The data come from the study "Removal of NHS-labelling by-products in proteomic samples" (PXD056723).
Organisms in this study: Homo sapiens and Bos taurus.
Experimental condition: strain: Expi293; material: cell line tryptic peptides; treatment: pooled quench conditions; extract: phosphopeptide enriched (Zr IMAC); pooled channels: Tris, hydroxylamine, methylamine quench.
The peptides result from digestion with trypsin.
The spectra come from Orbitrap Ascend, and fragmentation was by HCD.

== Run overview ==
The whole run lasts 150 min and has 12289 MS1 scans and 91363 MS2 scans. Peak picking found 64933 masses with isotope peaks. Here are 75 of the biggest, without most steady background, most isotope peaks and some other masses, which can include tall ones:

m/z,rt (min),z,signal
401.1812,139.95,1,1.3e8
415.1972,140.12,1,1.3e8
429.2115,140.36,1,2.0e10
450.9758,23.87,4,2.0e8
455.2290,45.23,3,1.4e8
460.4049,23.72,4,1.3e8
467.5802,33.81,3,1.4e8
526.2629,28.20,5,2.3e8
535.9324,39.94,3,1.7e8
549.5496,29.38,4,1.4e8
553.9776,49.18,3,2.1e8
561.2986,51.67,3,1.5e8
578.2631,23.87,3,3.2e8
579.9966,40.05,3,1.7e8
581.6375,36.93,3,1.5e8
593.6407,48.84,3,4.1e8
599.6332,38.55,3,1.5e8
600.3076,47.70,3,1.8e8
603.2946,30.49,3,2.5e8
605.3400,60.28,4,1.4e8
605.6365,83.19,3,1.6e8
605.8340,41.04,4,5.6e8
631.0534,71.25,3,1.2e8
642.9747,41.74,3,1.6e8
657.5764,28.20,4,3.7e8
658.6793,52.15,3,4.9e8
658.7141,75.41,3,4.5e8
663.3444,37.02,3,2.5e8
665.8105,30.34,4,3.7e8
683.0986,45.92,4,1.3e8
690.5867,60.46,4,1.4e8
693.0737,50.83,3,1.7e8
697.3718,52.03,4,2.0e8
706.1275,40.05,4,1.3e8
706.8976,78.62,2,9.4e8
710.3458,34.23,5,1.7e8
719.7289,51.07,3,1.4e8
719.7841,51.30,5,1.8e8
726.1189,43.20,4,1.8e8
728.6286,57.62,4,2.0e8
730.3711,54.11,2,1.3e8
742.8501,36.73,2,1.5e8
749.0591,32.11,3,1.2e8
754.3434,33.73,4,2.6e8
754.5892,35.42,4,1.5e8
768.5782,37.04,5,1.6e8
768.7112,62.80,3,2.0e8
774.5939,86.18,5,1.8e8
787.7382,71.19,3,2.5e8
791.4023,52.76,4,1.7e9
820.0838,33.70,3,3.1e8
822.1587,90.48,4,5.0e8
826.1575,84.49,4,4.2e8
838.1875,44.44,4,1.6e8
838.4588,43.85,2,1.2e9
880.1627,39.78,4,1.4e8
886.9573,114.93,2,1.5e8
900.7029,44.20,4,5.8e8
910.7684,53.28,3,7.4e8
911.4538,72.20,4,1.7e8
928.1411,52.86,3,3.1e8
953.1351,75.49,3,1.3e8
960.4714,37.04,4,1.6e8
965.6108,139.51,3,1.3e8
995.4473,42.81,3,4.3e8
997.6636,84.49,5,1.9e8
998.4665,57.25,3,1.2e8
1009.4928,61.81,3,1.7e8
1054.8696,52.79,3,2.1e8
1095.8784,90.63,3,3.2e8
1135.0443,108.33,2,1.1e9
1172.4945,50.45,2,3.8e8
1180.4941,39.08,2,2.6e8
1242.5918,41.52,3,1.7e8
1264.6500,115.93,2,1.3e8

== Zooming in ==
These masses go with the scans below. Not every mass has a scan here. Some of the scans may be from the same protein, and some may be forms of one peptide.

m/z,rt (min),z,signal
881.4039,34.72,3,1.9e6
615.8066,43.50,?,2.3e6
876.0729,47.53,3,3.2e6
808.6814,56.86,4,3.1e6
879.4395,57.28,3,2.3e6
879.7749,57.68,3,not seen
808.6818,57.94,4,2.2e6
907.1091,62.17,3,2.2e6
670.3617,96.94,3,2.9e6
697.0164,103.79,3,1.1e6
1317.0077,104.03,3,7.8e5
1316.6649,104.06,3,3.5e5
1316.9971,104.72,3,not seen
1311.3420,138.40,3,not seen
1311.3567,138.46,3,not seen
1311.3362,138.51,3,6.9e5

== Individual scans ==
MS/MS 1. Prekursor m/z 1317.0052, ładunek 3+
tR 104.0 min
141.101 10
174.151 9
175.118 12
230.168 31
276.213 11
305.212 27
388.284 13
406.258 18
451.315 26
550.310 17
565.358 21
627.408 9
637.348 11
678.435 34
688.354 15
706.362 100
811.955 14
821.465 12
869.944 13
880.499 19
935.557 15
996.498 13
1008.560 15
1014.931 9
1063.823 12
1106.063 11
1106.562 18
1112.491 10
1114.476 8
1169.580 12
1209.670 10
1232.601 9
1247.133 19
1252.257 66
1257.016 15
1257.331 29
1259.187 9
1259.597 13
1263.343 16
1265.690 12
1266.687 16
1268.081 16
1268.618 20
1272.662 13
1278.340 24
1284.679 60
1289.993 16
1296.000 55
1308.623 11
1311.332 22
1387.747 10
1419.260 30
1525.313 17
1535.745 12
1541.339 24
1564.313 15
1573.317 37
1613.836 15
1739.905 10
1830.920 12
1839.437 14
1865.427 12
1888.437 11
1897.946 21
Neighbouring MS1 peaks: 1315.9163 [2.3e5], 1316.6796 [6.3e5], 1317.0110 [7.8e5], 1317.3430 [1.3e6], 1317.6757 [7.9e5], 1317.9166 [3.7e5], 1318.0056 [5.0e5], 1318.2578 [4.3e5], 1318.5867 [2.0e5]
Labelled peaks:
* 706.362 = b5-H3PO4
* 678.435 = y3
* 305.212 = intact tag
* 451.315 = y1
* 565.358 = y2
* 880.499 = y5
* 406.258 = b1
* 550.310 = b3
* 1266.687 = y9 13C
* 1008.560 = y6
* 1564.313 = y25-NH3++
* 869.944 = b12++
* 1265.690 = y9
* 637.348 = b4
* 1112.491 = b9
* 627.408 = PPK(tmtpro) internal
Peptide call: (tmtpro)-TGSSS(ph)PPGGPPK(tmtpro)PGSQLDSM(ox)LGSLQSDLNK(tmtpro) picked at isotope +1
P(correct): 90%
Other candidates: n/a
Source protein: Paxillin (PXN, P49023)

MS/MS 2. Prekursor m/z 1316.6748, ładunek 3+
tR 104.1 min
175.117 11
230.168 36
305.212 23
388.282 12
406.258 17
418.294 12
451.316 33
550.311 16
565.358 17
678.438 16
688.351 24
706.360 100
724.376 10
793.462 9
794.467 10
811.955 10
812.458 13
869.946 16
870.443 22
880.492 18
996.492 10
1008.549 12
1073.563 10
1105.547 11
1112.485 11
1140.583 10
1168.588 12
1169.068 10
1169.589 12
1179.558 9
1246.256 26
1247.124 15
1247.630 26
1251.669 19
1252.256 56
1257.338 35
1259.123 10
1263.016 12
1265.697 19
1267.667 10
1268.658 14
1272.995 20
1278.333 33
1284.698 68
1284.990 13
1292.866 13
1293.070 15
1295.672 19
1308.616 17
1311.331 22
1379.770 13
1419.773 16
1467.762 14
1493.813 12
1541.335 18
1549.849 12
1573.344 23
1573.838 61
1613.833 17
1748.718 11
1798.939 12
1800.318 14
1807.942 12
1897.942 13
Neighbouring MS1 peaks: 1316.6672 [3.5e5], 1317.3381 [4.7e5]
Labelled peaks:
* 706.360 = b5-H3PO4
* 451.316 = y1
* 305.212 = intact tag
* 870.443 = b12++ 13C
* 1265.697 = y9
* 880.492 = y5
* 406.258 = b1
* 565.358 = y2
* 550.311 = b3
* 678.438 = y3
* 869.946 = b12++
* 1008.549 = y6
* 1168.588 = b18++
* 1112.485 = b9
* 1105.547 = y18++
* 1073.563 = y18-CH4SO++
* 793.462 = y4
Peptide call: (tmtpro)-TGSSS(ph)PPGGPPK(tmtpro)PGSQLDSM(ox)LGSLQSDLNK(tmtpro)
P(correct): 70%
Other candidates: (tmtpro)-TGSS(ph)SPPGGPPK(tmtpro)PGSQLDSM(ox)LGSLQSDLNK(tmtpro) - 15%
Localization is not certain.
Source protein: Paxillin (PXN, P49023)

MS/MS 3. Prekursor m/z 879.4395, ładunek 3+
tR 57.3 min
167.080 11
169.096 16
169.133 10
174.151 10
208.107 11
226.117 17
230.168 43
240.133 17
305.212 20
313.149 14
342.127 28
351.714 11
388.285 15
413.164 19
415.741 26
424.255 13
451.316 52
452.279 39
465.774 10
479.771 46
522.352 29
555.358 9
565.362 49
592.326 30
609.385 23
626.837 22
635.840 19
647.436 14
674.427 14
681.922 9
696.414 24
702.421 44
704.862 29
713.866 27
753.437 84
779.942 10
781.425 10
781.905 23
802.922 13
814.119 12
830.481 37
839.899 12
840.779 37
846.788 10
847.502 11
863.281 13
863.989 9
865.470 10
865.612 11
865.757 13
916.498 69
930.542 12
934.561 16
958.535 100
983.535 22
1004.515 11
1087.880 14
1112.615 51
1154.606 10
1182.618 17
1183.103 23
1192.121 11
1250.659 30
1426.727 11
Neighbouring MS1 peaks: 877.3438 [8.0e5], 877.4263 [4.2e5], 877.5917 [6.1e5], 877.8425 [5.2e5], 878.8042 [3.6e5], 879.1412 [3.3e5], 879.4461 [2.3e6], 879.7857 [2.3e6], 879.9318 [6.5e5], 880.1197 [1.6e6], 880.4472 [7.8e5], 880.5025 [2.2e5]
Labelled peaks:
* 958.535 = b5
* 753.437 = y5
* 916.498 = y6
* 451.316 = y1
* 1112.615 = y8
* 565.362 = b2
* 479.771 = b5++
* 702.421 = b3
* 452.279 = b1
* 830.481 = b4
* 592.326 = b7++
* 522.352 = y2
* 713.866 = b10-H3PO4++
* 415.741 = b4++
* 696.414 = y4
* 609.385 = y3
* 626.837 = b8-H2O++
* 305.212 = intact tag
* 635.840 = b8++
* 226.117 = QP internal
* 674.427 = a3
* 313.149 = PQS internal
* 839.899 = y13++
* 930.542 = a5
* 1426.727 = b10-H3PO4
* 351.714 = b3++
* 846.788 = precursor-H3PO4+++
Peptide call: (tmtpro)-FIHQQPQSSS(ph)PVYGSSAK(tmtpro)
P(correct): 65%
Other candidates: (tmtpro)-FIHQQPQS(ph)SSPVYGSSAK(tmtpro) - 20%; (tmtpro)-FIHQQPQSS(ph)SPVYGSSAK(tmtpro) - 15%
Localization is not certain.
Source protein: Paxillin (PXN, P49023)

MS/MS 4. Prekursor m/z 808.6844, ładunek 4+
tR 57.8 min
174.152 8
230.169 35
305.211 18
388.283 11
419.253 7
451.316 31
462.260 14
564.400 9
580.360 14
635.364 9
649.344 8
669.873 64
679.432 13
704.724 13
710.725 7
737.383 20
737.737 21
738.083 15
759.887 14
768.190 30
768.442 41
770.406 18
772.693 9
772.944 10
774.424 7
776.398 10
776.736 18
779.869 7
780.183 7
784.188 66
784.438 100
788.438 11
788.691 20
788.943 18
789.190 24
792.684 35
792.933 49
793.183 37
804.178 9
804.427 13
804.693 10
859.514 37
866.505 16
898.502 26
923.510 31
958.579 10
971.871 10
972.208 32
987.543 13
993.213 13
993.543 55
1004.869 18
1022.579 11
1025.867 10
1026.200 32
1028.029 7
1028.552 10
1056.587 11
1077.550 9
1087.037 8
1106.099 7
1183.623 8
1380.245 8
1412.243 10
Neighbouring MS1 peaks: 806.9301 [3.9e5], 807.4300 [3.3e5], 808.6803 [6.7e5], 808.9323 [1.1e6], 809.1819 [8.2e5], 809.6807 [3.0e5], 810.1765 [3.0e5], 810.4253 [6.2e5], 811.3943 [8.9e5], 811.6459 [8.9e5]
Labelled peaks:
* 784.438 = precursor-H3PO4++++ 13C
* 784.188 = precursor-H3PO4++++
* 669.873 = b7-H3PO4++
* 792.933 = precursor-CH4SO++++ 13C
* 859.514 = y5-CH4SO
* 793.183 = precursor-CH4SO++++ 13C2
* 792.684 = precursor-CH4SO++++
* 451.316 = y1
* 923.510 = y5
* 898.502 = y10++
* 737.383 = b11+++
* 305.211 = intact tag
* 770.406 = b12+++
* 866.505 = y10-CH4SO++
* 580.360 = y2
* 462.260 = y5++
* 679.432 = y3
* 804.427 = precursor-NH3++++
* 1022.579 = y6
* 1056.587 = b11-H3PO4++
* 958.579 = y6-CH4SO
* 635.364 = b6++
* 804.178 = precursor-H2O++++
* 649.344 = b3
* 419.253 = b1
* 774.424 = PEK(tmtpro)D internal
Peptide call: (tmtpro)-NTETSK(tmtpro)S(ph)PEK(tmtpro)DVPM(ox)VEK(tmtpro)
P(correct): 95%
Other candidates: n/a
Source protein: AP-3 complex subunit delta-1 (AP3D1, O14617)

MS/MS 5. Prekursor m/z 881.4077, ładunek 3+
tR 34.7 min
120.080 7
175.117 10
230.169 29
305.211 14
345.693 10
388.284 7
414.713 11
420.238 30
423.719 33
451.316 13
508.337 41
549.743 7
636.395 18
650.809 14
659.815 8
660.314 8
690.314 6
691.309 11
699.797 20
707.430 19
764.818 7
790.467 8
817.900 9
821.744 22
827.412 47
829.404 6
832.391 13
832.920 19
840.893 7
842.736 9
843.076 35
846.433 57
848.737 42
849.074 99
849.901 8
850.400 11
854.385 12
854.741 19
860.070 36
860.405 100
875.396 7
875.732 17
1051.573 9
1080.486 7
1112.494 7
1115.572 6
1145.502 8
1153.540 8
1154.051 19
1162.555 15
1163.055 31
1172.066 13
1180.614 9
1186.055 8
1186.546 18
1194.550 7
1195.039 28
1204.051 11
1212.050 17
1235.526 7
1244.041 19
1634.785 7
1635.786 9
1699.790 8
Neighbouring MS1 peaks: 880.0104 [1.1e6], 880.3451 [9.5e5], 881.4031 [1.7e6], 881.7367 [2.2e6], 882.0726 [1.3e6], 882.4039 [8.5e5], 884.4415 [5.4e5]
Labelled peaks:
* 860.405 = precursor-CH4SO+++ 13C
* 849.074 = precursor-H3PO4+++ 13C
* 846.433 = b6-H3PO4
* 848.737 = precursor-H3PO4+++
* 508.337 = y2
* 860.070 = precursor-CH4SO+++
* 423.719 = b6-H3PO4++
* 420.238 = b1
* 699.797 = b11++
* 707.430 = y4
* 636.395 = y3
* 875.732 = precursor-NH3+++
* 650.809 = b11-H3PO4++
* 305.211 = intact tag
* 451.316 = y1
* 850.400 = y14++ 13C
* 345.693 = b4++
* 1051.573 = y8-CH4SO
* 1180.614 = y9-CH4SO
* 1635.786 = y14-CH4SO 13C
* 817.900 = y14-CH4SO++
* 790.467 = y5-CH4SO
* 849.901 = y14++
* 875.396 = precursor-H2O+++
* 120.080 = imm. F
* 840.893 = y14-H2O++
* 549.743 = b8++
* 1634.785 = y14-CH4SO
* 1115.572 = y8
Peptide call: (tmtpro)-DGGRSS(ph)PGGQDEGGFM(ox)AQGK(tmtpro)
P(correct): 85%
Other candidates: (tmtpro)-DGGRS(ph)SPGGQDEGGFM(ox)AQGK(tmtpro) - 15%
Localization is not certain.
Source protein: Paxillin (PXN, P49023)

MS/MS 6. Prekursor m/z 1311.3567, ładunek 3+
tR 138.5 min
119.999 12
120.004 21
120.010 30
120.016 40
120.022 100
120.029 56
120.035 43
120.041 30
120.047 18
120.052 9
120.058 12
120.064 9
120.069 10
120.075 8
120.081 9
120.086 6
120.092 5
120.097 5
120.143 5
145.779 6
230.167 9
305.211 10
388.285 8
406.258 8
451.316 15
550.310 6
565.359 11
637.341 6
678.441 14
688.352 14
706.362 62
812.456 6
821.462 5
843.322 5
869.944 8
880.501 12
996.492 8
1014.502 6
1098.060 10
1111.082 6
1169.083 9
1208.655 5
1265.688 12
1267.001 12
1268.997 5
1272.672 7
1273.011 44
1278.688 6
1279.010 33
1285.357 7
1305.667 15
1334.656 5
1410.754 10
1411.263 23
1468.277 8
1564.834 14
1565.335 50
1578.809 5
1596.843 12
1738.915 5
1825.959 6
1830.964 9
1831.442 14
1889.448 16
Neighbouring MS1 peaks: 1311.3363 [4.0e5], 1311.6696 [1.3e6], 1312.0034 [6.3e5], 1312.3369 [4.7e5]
Labelled peaks:
* 706.362 = b5-H3PO4
* 1565.335 = y25++ 13C
* 1411.263 = y21++ 13C
* 1305.667 = precursor-NH3+++
* 451.316 = y1
* 1564.834 = y25++
* 678.441 = y3
* 1265.688 = y9
* 1596.843 = y12
* 880.501 = y5
* 565.359 = y2
* 305.211 = intact tag
* 1410.754 = y21++
* 869.944 = b12++
* 406.258 = b1
* 550.310 = b3
* 637.341 = b4
* 1014.502 = b9-H3PO4
* 1278.688 = precursor-H3PO4+++
* 1578.809 = b27-H3PO4++
Peptide call: (tmtpro)-TGSSS(ph)PPGGPPK(tmtpro)PGSQLDSMLGSLQSDLNK(tmtpro)
P(correct): 90%
Other candidates: n/a
Source protein: Paxillin (PXN, P49023)

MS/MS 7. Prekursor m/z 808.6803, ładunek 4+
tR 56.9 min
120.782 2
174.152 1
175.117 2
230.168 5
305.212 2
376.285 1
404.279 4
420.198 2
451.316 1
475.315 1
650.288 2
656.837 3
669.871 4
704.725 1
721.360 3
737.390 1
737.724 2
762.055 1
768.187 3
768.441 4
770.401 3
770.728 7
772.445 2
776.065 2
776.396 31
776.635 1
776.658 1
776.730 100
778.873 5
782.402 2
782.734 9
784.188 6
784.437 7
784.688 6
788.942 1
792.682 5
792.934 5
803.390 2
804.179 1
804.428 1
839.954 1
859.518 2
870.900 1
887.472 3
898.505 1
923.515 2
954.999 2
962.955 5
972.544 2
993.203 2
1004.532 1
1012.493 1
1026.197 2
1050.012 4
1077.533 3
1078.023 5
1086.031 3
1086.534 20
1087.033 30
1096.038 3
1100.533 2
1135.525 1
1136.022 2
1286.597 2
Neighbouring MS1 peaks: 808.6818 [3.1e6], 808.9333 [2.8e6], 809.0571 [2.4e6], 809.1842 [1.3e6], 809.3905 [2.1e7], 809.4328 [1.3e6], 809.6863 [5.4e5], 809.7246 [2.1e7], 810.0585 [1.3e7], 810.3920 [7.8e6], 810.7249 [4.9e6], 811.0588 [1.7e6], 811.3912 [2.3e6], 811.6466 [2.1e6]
The same precursor as scan 4. Shared peaks include that scan's b11+++, b12+++, y1, y5 and y10++.
Labelled peaks:
* 784.437 = precursor-H3PO4++++ 13C
* 784.688 = precursor-H3PO4++++ 13C2
* 784.188 = precursor-H3PO4++++
* 792.934 = precursor-CH4SO++++ 13C
* 792.682 = precursor-CH4SO++++
* 669.871 = b7-H3PO4++
* 770.401 = b12+++
* 859.518 = y5-CH4SO
* 923.515 = y5
* 305.212 = intact tag
* 737.724 = b11+++ 13C
* 804.428 = precursor-NH3++++
* 898.505 = y10++
* 451.316 = y1
* 804.179 = precursor-H2O++++
* 737.390 = b11+++
Peptide call: (tmtpro)-NTETSK(tmtpro)S(ph)PEK(tmtpro)DVPM(ox)VEK(tmtpro)
P(correct): 70%
Other candidates: (tmtpro)-NTETS(ph)K(tmtpro)SPEK(tmtpro)DVPM(ox)VEK(tmtpro) - 10%; (tmtpro)-NTET(ph)SK(tmtpro)SPEK(tmtpro)DVPM(ox)VEK(tmtpro) - 5%
Localization is not certain.
Source protein: AP-3 complex subunit delta-1 (AP3D1, O14617)

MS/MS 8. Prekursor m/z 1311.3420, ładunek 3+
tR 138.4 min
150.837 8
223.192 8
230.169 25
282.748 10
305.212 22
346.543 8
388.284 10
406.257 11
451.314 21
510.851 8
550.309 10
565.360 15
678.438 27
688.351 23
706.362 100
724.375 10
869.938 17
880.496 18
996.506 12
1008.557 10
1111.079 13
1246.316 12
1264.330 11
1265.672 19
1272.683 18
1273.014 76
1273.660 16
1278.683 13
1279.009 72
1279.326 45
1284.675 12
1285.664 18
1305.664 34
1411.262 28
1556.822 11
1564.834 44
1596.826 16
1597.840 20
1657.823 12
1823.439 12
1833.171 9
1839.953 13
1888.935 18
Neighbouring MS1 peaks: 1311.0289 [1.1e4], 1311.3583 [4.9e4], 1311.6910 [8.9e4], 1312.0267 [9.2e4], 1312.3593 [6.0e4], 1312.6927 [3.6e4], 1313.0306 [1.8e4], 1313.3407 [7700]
The same precursor as scan 6 and at about the same time. The peaks in common include scan 6's b12++, y1, y2, y3, y5, y9, y12 and y25++.
Labelled peaks:
* 706.362 = b5-H3PO4
* 1564.834 = y25++
* 1305.664 = precursor-NH3+++
* 678.438 = y3
* 305.212 = intact tag
* 451.314 = y1
* 1597.840 = y12 13C
* 1265.672 = y9
* 880.496 = y5
* 869.938 = b12++
* 1596.826 = y12
* 565.360 = y2
* 1278.683 = precursor-H3PO4+++
* 1111.079 = b17++
* 406.257 = b1
* 1008.557 = y6
* 550.309 = b3
Peptide call: (tmtpro)-TGSSS(ph)PPGGPPK(tmtpro)PGSQLDSMLGSLQSDLNK(tmtpro)
P(correct): 75%
Other candidates: (tmtpro)-TGSS(ph)SPPGGPPK(tmtpro)PGSQLDSMLGSLQSDLNK(tmtpro) - 10%
Localization is not certain.
Source protein: Paxillin (PXN, P49023)

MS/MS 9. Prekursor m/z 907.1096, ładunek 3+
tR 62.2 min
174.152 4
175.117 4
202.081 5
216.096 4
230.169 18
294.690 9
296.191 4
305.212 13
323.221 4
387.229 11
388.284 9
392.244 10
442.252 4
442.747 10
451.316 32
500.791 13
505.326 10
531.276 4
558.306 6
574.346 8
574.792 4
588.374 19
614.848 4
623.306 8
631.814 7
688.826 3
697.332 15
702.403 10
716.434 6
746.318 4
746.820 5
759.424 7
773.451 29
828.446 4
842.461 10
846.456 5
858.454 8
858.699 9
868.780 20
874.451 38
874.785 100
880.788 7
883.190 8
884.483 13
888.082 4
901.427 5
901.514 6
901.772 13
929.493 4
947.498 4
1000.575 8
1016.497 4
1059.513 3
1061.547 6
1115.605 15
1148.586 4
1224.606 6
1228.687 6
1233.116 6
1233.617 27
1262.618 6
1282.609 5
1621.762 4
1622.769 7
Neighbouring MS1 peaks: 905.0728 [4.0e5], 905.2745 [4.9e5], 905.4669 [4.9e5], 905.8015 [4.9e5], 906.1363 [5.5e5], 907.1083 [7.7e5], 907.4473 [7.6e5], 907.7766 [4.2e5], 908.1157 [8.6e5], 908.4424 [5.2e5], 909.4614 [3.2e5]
Labelled peaks:
* 874.785 = precursor-H3PO4+++ 13C
* 874.451 = precursor-H3PO4+++
* 451.316 = y1
* 773.451 = y5
* 588.374 = y2
* 1115.605 = y8
* 500.791 = y7++
* 305.212 = intact tag
* 884.483 = y6-NH3
* 387.229 = y5++
* 702.403 = b4-H3PO4
* 505.326 = b2
* 442.747 = y6-NH3++
* 392.244 = b1
* 294.690 = y2++
* 1000.575 = y7
* 574.346 = b3-H3PO4
* 759.424 = b5-H3PO4
* 1622.769 = b13-H3PO4 13C
* 901.514 = y6
* 1061.547 = b8-H3PO4
* 1228.687 = y9
* 558.306 = y8++
* 1262.618 = b10-H3PO4
* 716.434 = y4
* 901.427 = precursor-NH3+++
* 846.456 = b6-H3PO4
* 202.081 = NS internal
* 1148.586 = b9-H3PO4
* 216.096 = TN internal
* 1621.762 = b13-H3PO4
* 947.498 = b7-H3PO4
* 614.848 = y9++
Peptide call: (tmtpro)-SLS(ph)QGSTNSNMLDVQGGAHK(tmtpro)
P(correct): 95%
Other candidates: n/a
Source protein: Rap guanine nucleotide exchange factor 6 (RAPGEF6, Q8TEU7)

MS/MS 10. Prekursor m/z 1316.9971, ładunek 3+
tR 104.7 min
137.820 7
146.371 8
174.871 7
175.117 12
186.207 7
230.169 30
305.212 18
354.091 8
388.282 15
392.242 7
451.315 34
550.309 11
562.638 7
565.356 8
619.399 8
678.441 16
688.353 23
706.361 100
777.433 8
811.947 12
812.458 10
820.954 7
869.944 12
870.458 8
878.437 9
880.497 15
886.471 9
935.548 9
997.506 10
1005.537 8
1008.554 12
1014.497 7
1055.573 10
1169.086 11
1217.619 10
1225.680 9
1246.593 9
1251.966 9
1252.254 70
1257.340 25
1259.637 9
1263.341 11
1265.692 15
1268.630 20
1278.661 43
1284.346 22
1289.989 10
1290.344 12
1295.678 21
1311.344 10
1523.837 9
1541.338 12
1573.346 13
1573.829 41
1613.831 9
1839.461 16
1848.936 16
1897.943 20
Labelled peaks:
* 706.361 = b5-H3PO4
* 451.315 = y1
* 305.212 = intact tag
* 678.441 = y3
* 880.497 = y5
* 1265.692 = y9
* 1008.554 = y6
* 869.944 = b12++
* 550.309 = b3
* 565.356 = y2
* 1005.537 = b16-H3PO4++
* 820.954 = b12-H3PO4++
* 1014.497 = b9-H3PO4
Peptide call: (tmtpro)-TGSSS(ph)PPGGPPK(tmtpro)PGSQLDSM(ox)LGSLQSDLNK(tmtpro) picked at isotope +1
P(correct): 70%
Other candidates: (tmtpro)-TGSS(ph)SPPGGPPK(tmtpro)PGSQLDSM(ox)LGSLQSDLNK(tmtpro) picked at isotope +1 - 15%
Localization is not certain.
Source protein: Paxillin (PXN, P49023)

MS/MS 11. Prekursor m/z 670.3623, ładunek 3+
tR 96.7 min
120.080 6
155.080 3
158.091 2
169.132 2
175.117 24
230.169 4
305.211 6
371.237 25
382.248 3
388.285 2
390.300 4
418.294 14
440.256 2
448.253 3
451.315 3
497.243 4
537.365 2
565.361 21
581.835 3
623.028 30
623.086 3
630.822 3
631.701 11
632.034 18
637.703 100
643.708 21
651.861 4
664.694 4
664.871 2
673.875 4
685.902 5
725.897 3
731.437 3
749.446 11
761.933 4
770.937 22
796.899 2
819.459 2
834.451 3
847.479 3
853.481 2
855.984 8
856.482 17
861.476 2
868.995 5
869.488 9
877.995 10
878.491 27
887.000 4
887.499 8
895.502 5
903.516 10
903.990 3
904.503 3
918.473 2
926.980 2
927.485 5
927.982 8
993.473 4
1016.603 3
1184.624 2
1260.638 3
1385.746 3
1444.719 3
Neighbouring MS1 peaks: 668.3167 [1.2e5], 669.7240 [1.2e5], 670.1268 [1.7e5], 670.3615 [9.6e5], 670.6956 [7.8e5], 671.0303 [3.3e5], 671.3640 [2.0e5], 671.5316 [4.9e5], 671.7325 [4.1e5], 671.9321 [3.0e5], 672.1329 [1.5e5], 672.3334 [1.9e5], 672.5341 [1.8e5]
Labelled peaks:
* 637.703 = precursor-H3PO4+++
* 371.237 = y3
* 175.117 = y1
* 770.937 = b12-H3PO4++
* 565.361 = b2
* 418.294 = b1
* 749.446 = b4
* 903.516 = b6
* 120.080 = imm. F
* 305.211 = intact tag
* 868.995 = b14-H3PO4++
* 895.502 = y8-H3PO4
* 685.902 = b10++
* 993.473 = y8
* 390.300 = a1
* 497.243 = y8++
* 673.875 = y13-H3PO4++
* 1444.719 = y13
* 731.437 = b4-H2O
* 448.253 = y8-H3PO4++
* 630.822 = y11++
* 1260.638 = y11
* 155.080 = PG internal
* 1016.603 = b7
* 581.835 = y11-H3PO4++
* 537.365 = a2
* 158.091 = y1-NH3
* 819.459 = b13-H3PO4++
* 440.256 = y4-H3PO4
Peptide call: (tmtpro)-LFPSPGLPTRTS(ph)PVR
P(correct): 98%
Other candidates: n/a
Source protein: Patatin-like phospholipase domain-containing protein 6 (PNPLA6, Q8IY17)

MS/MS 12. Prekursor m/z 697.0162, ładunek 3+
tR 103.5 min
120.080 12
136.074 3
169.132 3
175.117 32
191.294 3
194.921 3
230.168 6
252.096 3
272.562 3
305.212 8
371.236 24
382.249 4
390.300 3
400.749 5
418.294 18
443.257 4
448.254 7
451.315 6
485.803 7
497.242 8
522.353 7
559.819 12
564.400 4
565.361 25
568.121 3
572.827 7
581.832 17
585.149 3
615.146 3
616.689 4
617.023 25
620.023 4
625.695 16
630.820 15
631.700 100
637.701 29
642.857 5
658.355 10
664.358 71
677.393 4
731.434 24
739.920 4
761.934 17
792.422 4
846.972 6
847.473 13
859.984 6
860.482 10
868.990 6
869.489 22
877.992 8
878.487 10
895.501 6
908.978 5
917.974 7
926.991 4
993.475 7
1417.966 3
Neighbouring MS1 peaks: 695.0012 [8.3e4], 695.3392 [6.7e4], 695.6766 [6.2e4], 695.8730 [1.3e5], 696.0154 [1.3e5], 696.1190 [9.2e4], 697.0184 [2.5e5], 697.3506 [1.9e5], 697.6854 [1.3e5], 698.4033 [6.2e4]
Relative to scan 11, this peptide measures about 79.96 Da heavier. The peaks in common include scan 11's b1, b2, y1, y3, y8, y8++ and y11++.
Labelled peaks:
* 664.358 = precursor-H3PO4+++
* 175.117 = y1
* 565.361 = b2
* 371.236 = y3
* 731.434 = b4-H3PO4
* 418.294 = b1
* 581.832 = y11-H3PO4++
* 630.820 = y11++
* 120.080 = imm. F
* 305.212 = intact tag
* 497.242 = y8++
* 448.254 = y8-H3PO4++
* 993.475 = y8
* 895.501 = y8-H3PO4
* 908.978 = b14-H3PO4++
* 390.300 = a1
Peptide call: (tmtpro)-LFPS(ph)PGLPTRTS(ph)PVR
P(correct): 75%
Other candidates: (tmtpro)-LFPS(ph)PGLPT(ph)RTSPVR - 5%; (tmtpro)-LFPS(ph)PGLPTRT(ph)SPVR - 5%
Localization is not certain.
Source protein: Patatin-like phospholipase domain-containing protein 6 (PNPLA6, Q8IY17)

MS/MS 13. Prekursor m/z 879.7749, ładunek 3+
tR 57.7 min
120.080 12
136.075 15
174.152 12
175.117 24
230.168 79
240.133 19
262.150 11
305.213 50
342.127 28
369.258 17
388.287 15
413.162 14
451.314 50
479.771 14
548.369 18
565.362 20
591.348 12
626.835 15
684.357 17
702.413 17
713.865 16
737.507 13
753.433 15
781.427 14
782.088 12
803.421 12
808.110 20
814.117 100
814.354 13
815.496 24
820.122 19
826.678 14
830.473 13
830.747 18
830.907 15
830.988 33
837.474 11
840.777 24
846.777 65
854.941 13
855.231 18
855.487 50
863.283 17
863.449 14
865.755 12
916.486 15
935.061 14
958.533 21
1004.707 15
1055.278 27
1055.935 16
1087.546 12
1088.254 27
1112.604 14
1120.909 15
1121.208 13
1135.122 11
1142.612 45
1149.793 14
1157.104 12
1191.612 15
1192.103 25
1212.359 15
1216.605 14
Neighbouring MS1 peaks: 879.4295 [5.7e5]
Labelled peaks:
* 846.777 = precursor-H3PO4+++
* 305.213 = intact tag
* 451.314 = y1
* 958.533 = b5
* 565.362 = b2
* 702.413 = b3
* 713.865 = b10-H3PO4++
* 136.075 = imm. Y
* 626.835 = b8-H3PO4++
* 916.486 = y6
* 753.433 = y5
* 1112.604 = y8
* 479.771 = b5++
* 830.473 = b4
* 854.941 = y14-H3PO4++
* 120.080 = imm. F
Peptide call: (tmtpro)-FIHQQPQS(ph)SSPVYGSSAK(tmtpro) picked at isotope +1
P(correct): 55%
Other candidates: (tmtpro)-FIHQQPQSSS(ph)PVYGSSAK(tmtpro) picked at isotope +1 - 30%; (tmtpro)-FIHQQPQSS(ph)SPVYGSSAK(tmtpro) picked at isotope +1 - 5%
Localization is not certain.
Source protein: Paxillin (PXN, P49023)

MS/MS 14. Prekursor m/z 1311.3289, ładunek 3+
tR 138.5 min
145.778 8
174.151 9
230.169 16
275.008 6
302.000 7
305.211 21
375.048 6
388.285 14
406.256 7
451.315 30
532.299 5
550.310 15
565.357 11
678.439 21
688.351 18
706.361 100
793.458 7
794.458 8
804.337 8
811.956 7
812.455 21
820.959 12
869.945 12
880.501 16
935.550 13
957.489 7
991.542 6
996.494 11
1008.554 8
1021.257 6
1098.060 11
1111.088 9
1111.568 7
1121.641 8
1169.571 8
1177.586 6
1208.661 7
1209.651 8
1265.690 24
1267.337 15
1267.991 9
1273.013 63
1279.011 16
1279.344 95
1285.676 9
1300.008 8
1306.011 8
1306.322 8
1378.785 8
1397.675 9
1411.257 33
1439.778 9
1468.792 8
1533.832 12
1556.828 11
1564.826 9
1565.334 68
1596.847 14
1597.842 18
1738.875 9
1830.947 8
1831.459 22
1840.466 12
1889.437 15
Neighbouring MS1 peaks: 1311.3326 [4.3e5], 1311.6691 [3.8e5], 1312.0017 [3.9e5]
The same precursor as scan 6 and at about the same time. Shared peaks include scan 6's b12++, y1, y2, y3, y5, y9, y12 and y25++.
Labelled peaks:
* 706.361 = b5-H3PO4
* 451.315 = y1
* 1265.690 = y9
* 678.439 = y3
* 305.211 = intact tag
* 1597.842 = y12 13C
* 880.501 = y5
* 550.310 = b3
* 1596.847 = y12
* 820.959 = b12-H3PO4++
* 869.945 = b12++
* 565.357 = y2
* 1397.675 = b23-NH3++
* 1564.826 = y25++
* 1111.088 = b17++
* 1738.875 = b12
* 1008.554 = y6
* 1121.641 = y7
* 804.337 = b5
* 1378.785 = y10
* 1111.568 = b10-H3PO4
* 1208.661 = y8
* 793.458 = y4
* 406.256 = b1
* 957.489 = b8-H3PO4
* 991.542 = y6-NH3
* 532.299 = b3-H2O
Peptide call: (tmtpro)-TGSSS(ph)PPGGPPK(tmtpro)PGSQLDSMLGSLQSDLNK(tmtpro)
P(correct): 75%
Other candidates: (tmtpro)-TGSS(ph)SPPGGPPK(tmtpro)PGSQLDSMLGSLQSDLNK(tmtpro) - 25%
Localization is not certain.
Source protein: Paxillin (PXN, P49023)

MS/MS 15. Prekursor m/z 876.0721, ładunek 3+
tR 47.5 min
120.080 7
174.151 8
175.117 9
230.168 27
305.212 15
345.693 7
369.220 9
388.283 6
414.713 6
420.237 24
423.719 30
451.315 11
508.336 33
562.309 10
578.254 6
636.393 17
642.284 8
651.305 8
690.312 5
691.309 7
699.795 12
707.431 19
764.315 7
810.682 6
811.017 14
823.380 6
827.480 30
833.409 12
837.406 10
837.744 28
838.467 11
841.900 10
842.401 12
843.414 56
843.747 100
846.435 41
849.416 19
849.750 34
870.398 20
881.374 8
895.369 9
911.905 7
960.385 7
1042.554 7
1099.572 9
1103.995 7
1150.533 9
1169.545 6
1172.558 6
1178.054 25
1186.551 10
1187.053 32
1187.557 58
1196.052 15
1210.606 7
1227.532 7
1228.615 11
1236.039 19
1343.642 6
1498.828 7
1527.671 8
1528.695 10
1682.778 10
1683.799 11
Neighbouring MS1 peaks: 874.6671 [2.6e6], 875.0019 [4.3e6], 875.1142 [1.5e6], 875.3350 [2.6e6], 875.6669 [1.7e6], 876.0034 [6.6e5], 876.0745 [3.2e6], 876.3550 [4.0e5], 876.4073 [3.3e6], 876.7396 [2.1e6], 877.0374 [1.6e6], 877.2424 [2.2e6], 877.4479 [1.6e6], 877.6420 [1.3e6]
Relative to scan 5, the neutral mass is about 16.01 Da lighter. The peaks in common include that scan's b1, b4++, b11++, y1, y2, y3 and y4. Moved by the same mass, divided by the ion's charge: scan 5's y8 to 1099.572, y14++ to 841.900.
Labelled peaks:
* 843.747 = precursor-H3PO4+++ 13C
* 843.414 = precursor-H3PO4+++
* 846.435 = b6-H3PO4
* 508.336 = y2
* 423.719 = b6-H3PO4++
* 420.237 = b1
* 870.398 = precursor-NH3+++
* 707.431 = y4
* 636.393 = y3
* 305.212 = intact tag
* 842.401 = y14++ 13C
* 699.795 = b11++
* 1228.615 = y9
* 838.467 = y5
* 451.315 = y1
* 841.900 = y14++
* 1682.778 = y14
* 1099.572 = y8
* 642.284 = b10++
* 345.693 = b4++
* 1042.554 = y7
* 960.385 = b16++
* 120.080 = imm. F
* 1103.995 = y19++
* 1210.606 = y9-H2O
* 764.315 = b12++
* 1343.642 = y10
* 578.254 = b9++
Peptide call: (tmtpro)-DGGRSS(ph)PGGQDEGGFMAQGK(tmtpro)
P(correct): 90%
Other candidates: (tmtpro)-DGGRS(ph)SPGGQDEGGFMAQGK(tmtpro) - 10%
Localization is not certain.
Source protein: Paxillin (PXN, P49023)

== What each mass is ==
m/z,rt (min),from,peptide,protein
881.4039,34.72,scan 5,(tmtpro)-DGGRSS(ph)PGGQDEGGFM(ox)AQGK(tmtpro) (site uncertain),PXN
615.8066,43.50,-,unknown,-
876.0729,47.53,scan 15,(tmtpro)-DGGRSS(ph)PGGQDEGGFMAQGK(tmtpro) (site uncertain),PXN
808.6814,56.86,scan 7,(tmtpro)-NTETSK(tmtpro)S(ph)PEK(tmtpro)DVPM(ox)VEK(tmtpro) (site uncertain),AP3D1
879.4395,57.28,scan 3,(tmtpro)-FIHQQPQSSS(ph)PVYGSSAK(tmtpro) (site uncertain),PXN
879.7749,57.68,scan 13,(tmtpro)-FIHQQPQS(ph)SSPVYGSSAK(tmtpro) picked at isotope +1 (site uncertain),PXN
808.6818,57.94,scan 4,(tmtpro)-NTETSK(tmtpro)S(ph)PEK(tmtpro)DVPM(ox)VEK(tmtpro),AP3D1
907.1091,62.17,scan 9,(tmtpro)-SLS(ph)QGSTNSNMLDVQGGAHK(tmtpro),RAPGEF6
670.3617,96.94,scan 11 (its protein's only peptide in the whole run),(tmtpro)-LFPSPGLPTRTS(ph)PVR,PNPLA6 (rests on one peptide)
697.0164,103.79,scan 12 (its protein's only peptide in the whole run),(tmtpro)-LFPS(ph)PGLPTRTS(ph)PVR (site uncertain),PNPLA6 (rests on one peptide)
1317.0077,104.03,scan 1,(tmtpro)-TGSSS(ph)PPGGPPK(tmtpro)PGSQLDSM(ox)LGSLQSDLNK(tmtpro) picked at isotope +1,PXN
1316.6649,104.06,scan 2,(tmtpro)-TGSSS(ph)PPGGPPK(tmtpro)PGSQLDSM(ox)LGSLQSDLNK(tmtpro) (site uncertain),PXN
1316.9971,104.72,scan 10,(tmtpro)-TGSSS(ph)PPGGPPK(tmtpro)PGSQLDSM(ox)LGSLQSDLNK(tmtpro) picked at isotope +1 (site uncertain),PXN
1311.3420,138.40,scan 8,(tmtpro)-TGSSS(ph)PPGGPPK(tmtpro)PGSQLDSMLGSLQSDLNK(tmtpro) (site uncertain),PXN
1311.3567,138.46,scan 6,(tmtpro)-TGSSS(ph)PPGGPPK(tmtpro)PGSQLDSMLGSLQSDLNK(tmtpro),PXN
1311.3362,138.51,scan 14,(tmtpro)-TGSSS(ph)PPGGPPK(tmtpro)PGSQLDSMLGSLQSDLNK(tmtpro) (site uncertain),PXN

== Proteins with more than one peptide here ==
- Scans 1, 2, 3, 5, 6, 8, 10, 13, 14 and 15: 3 peptides of Paxillin (PXN, P49023). These scans cover residues 76-93 and 298-347 of its 591 residues.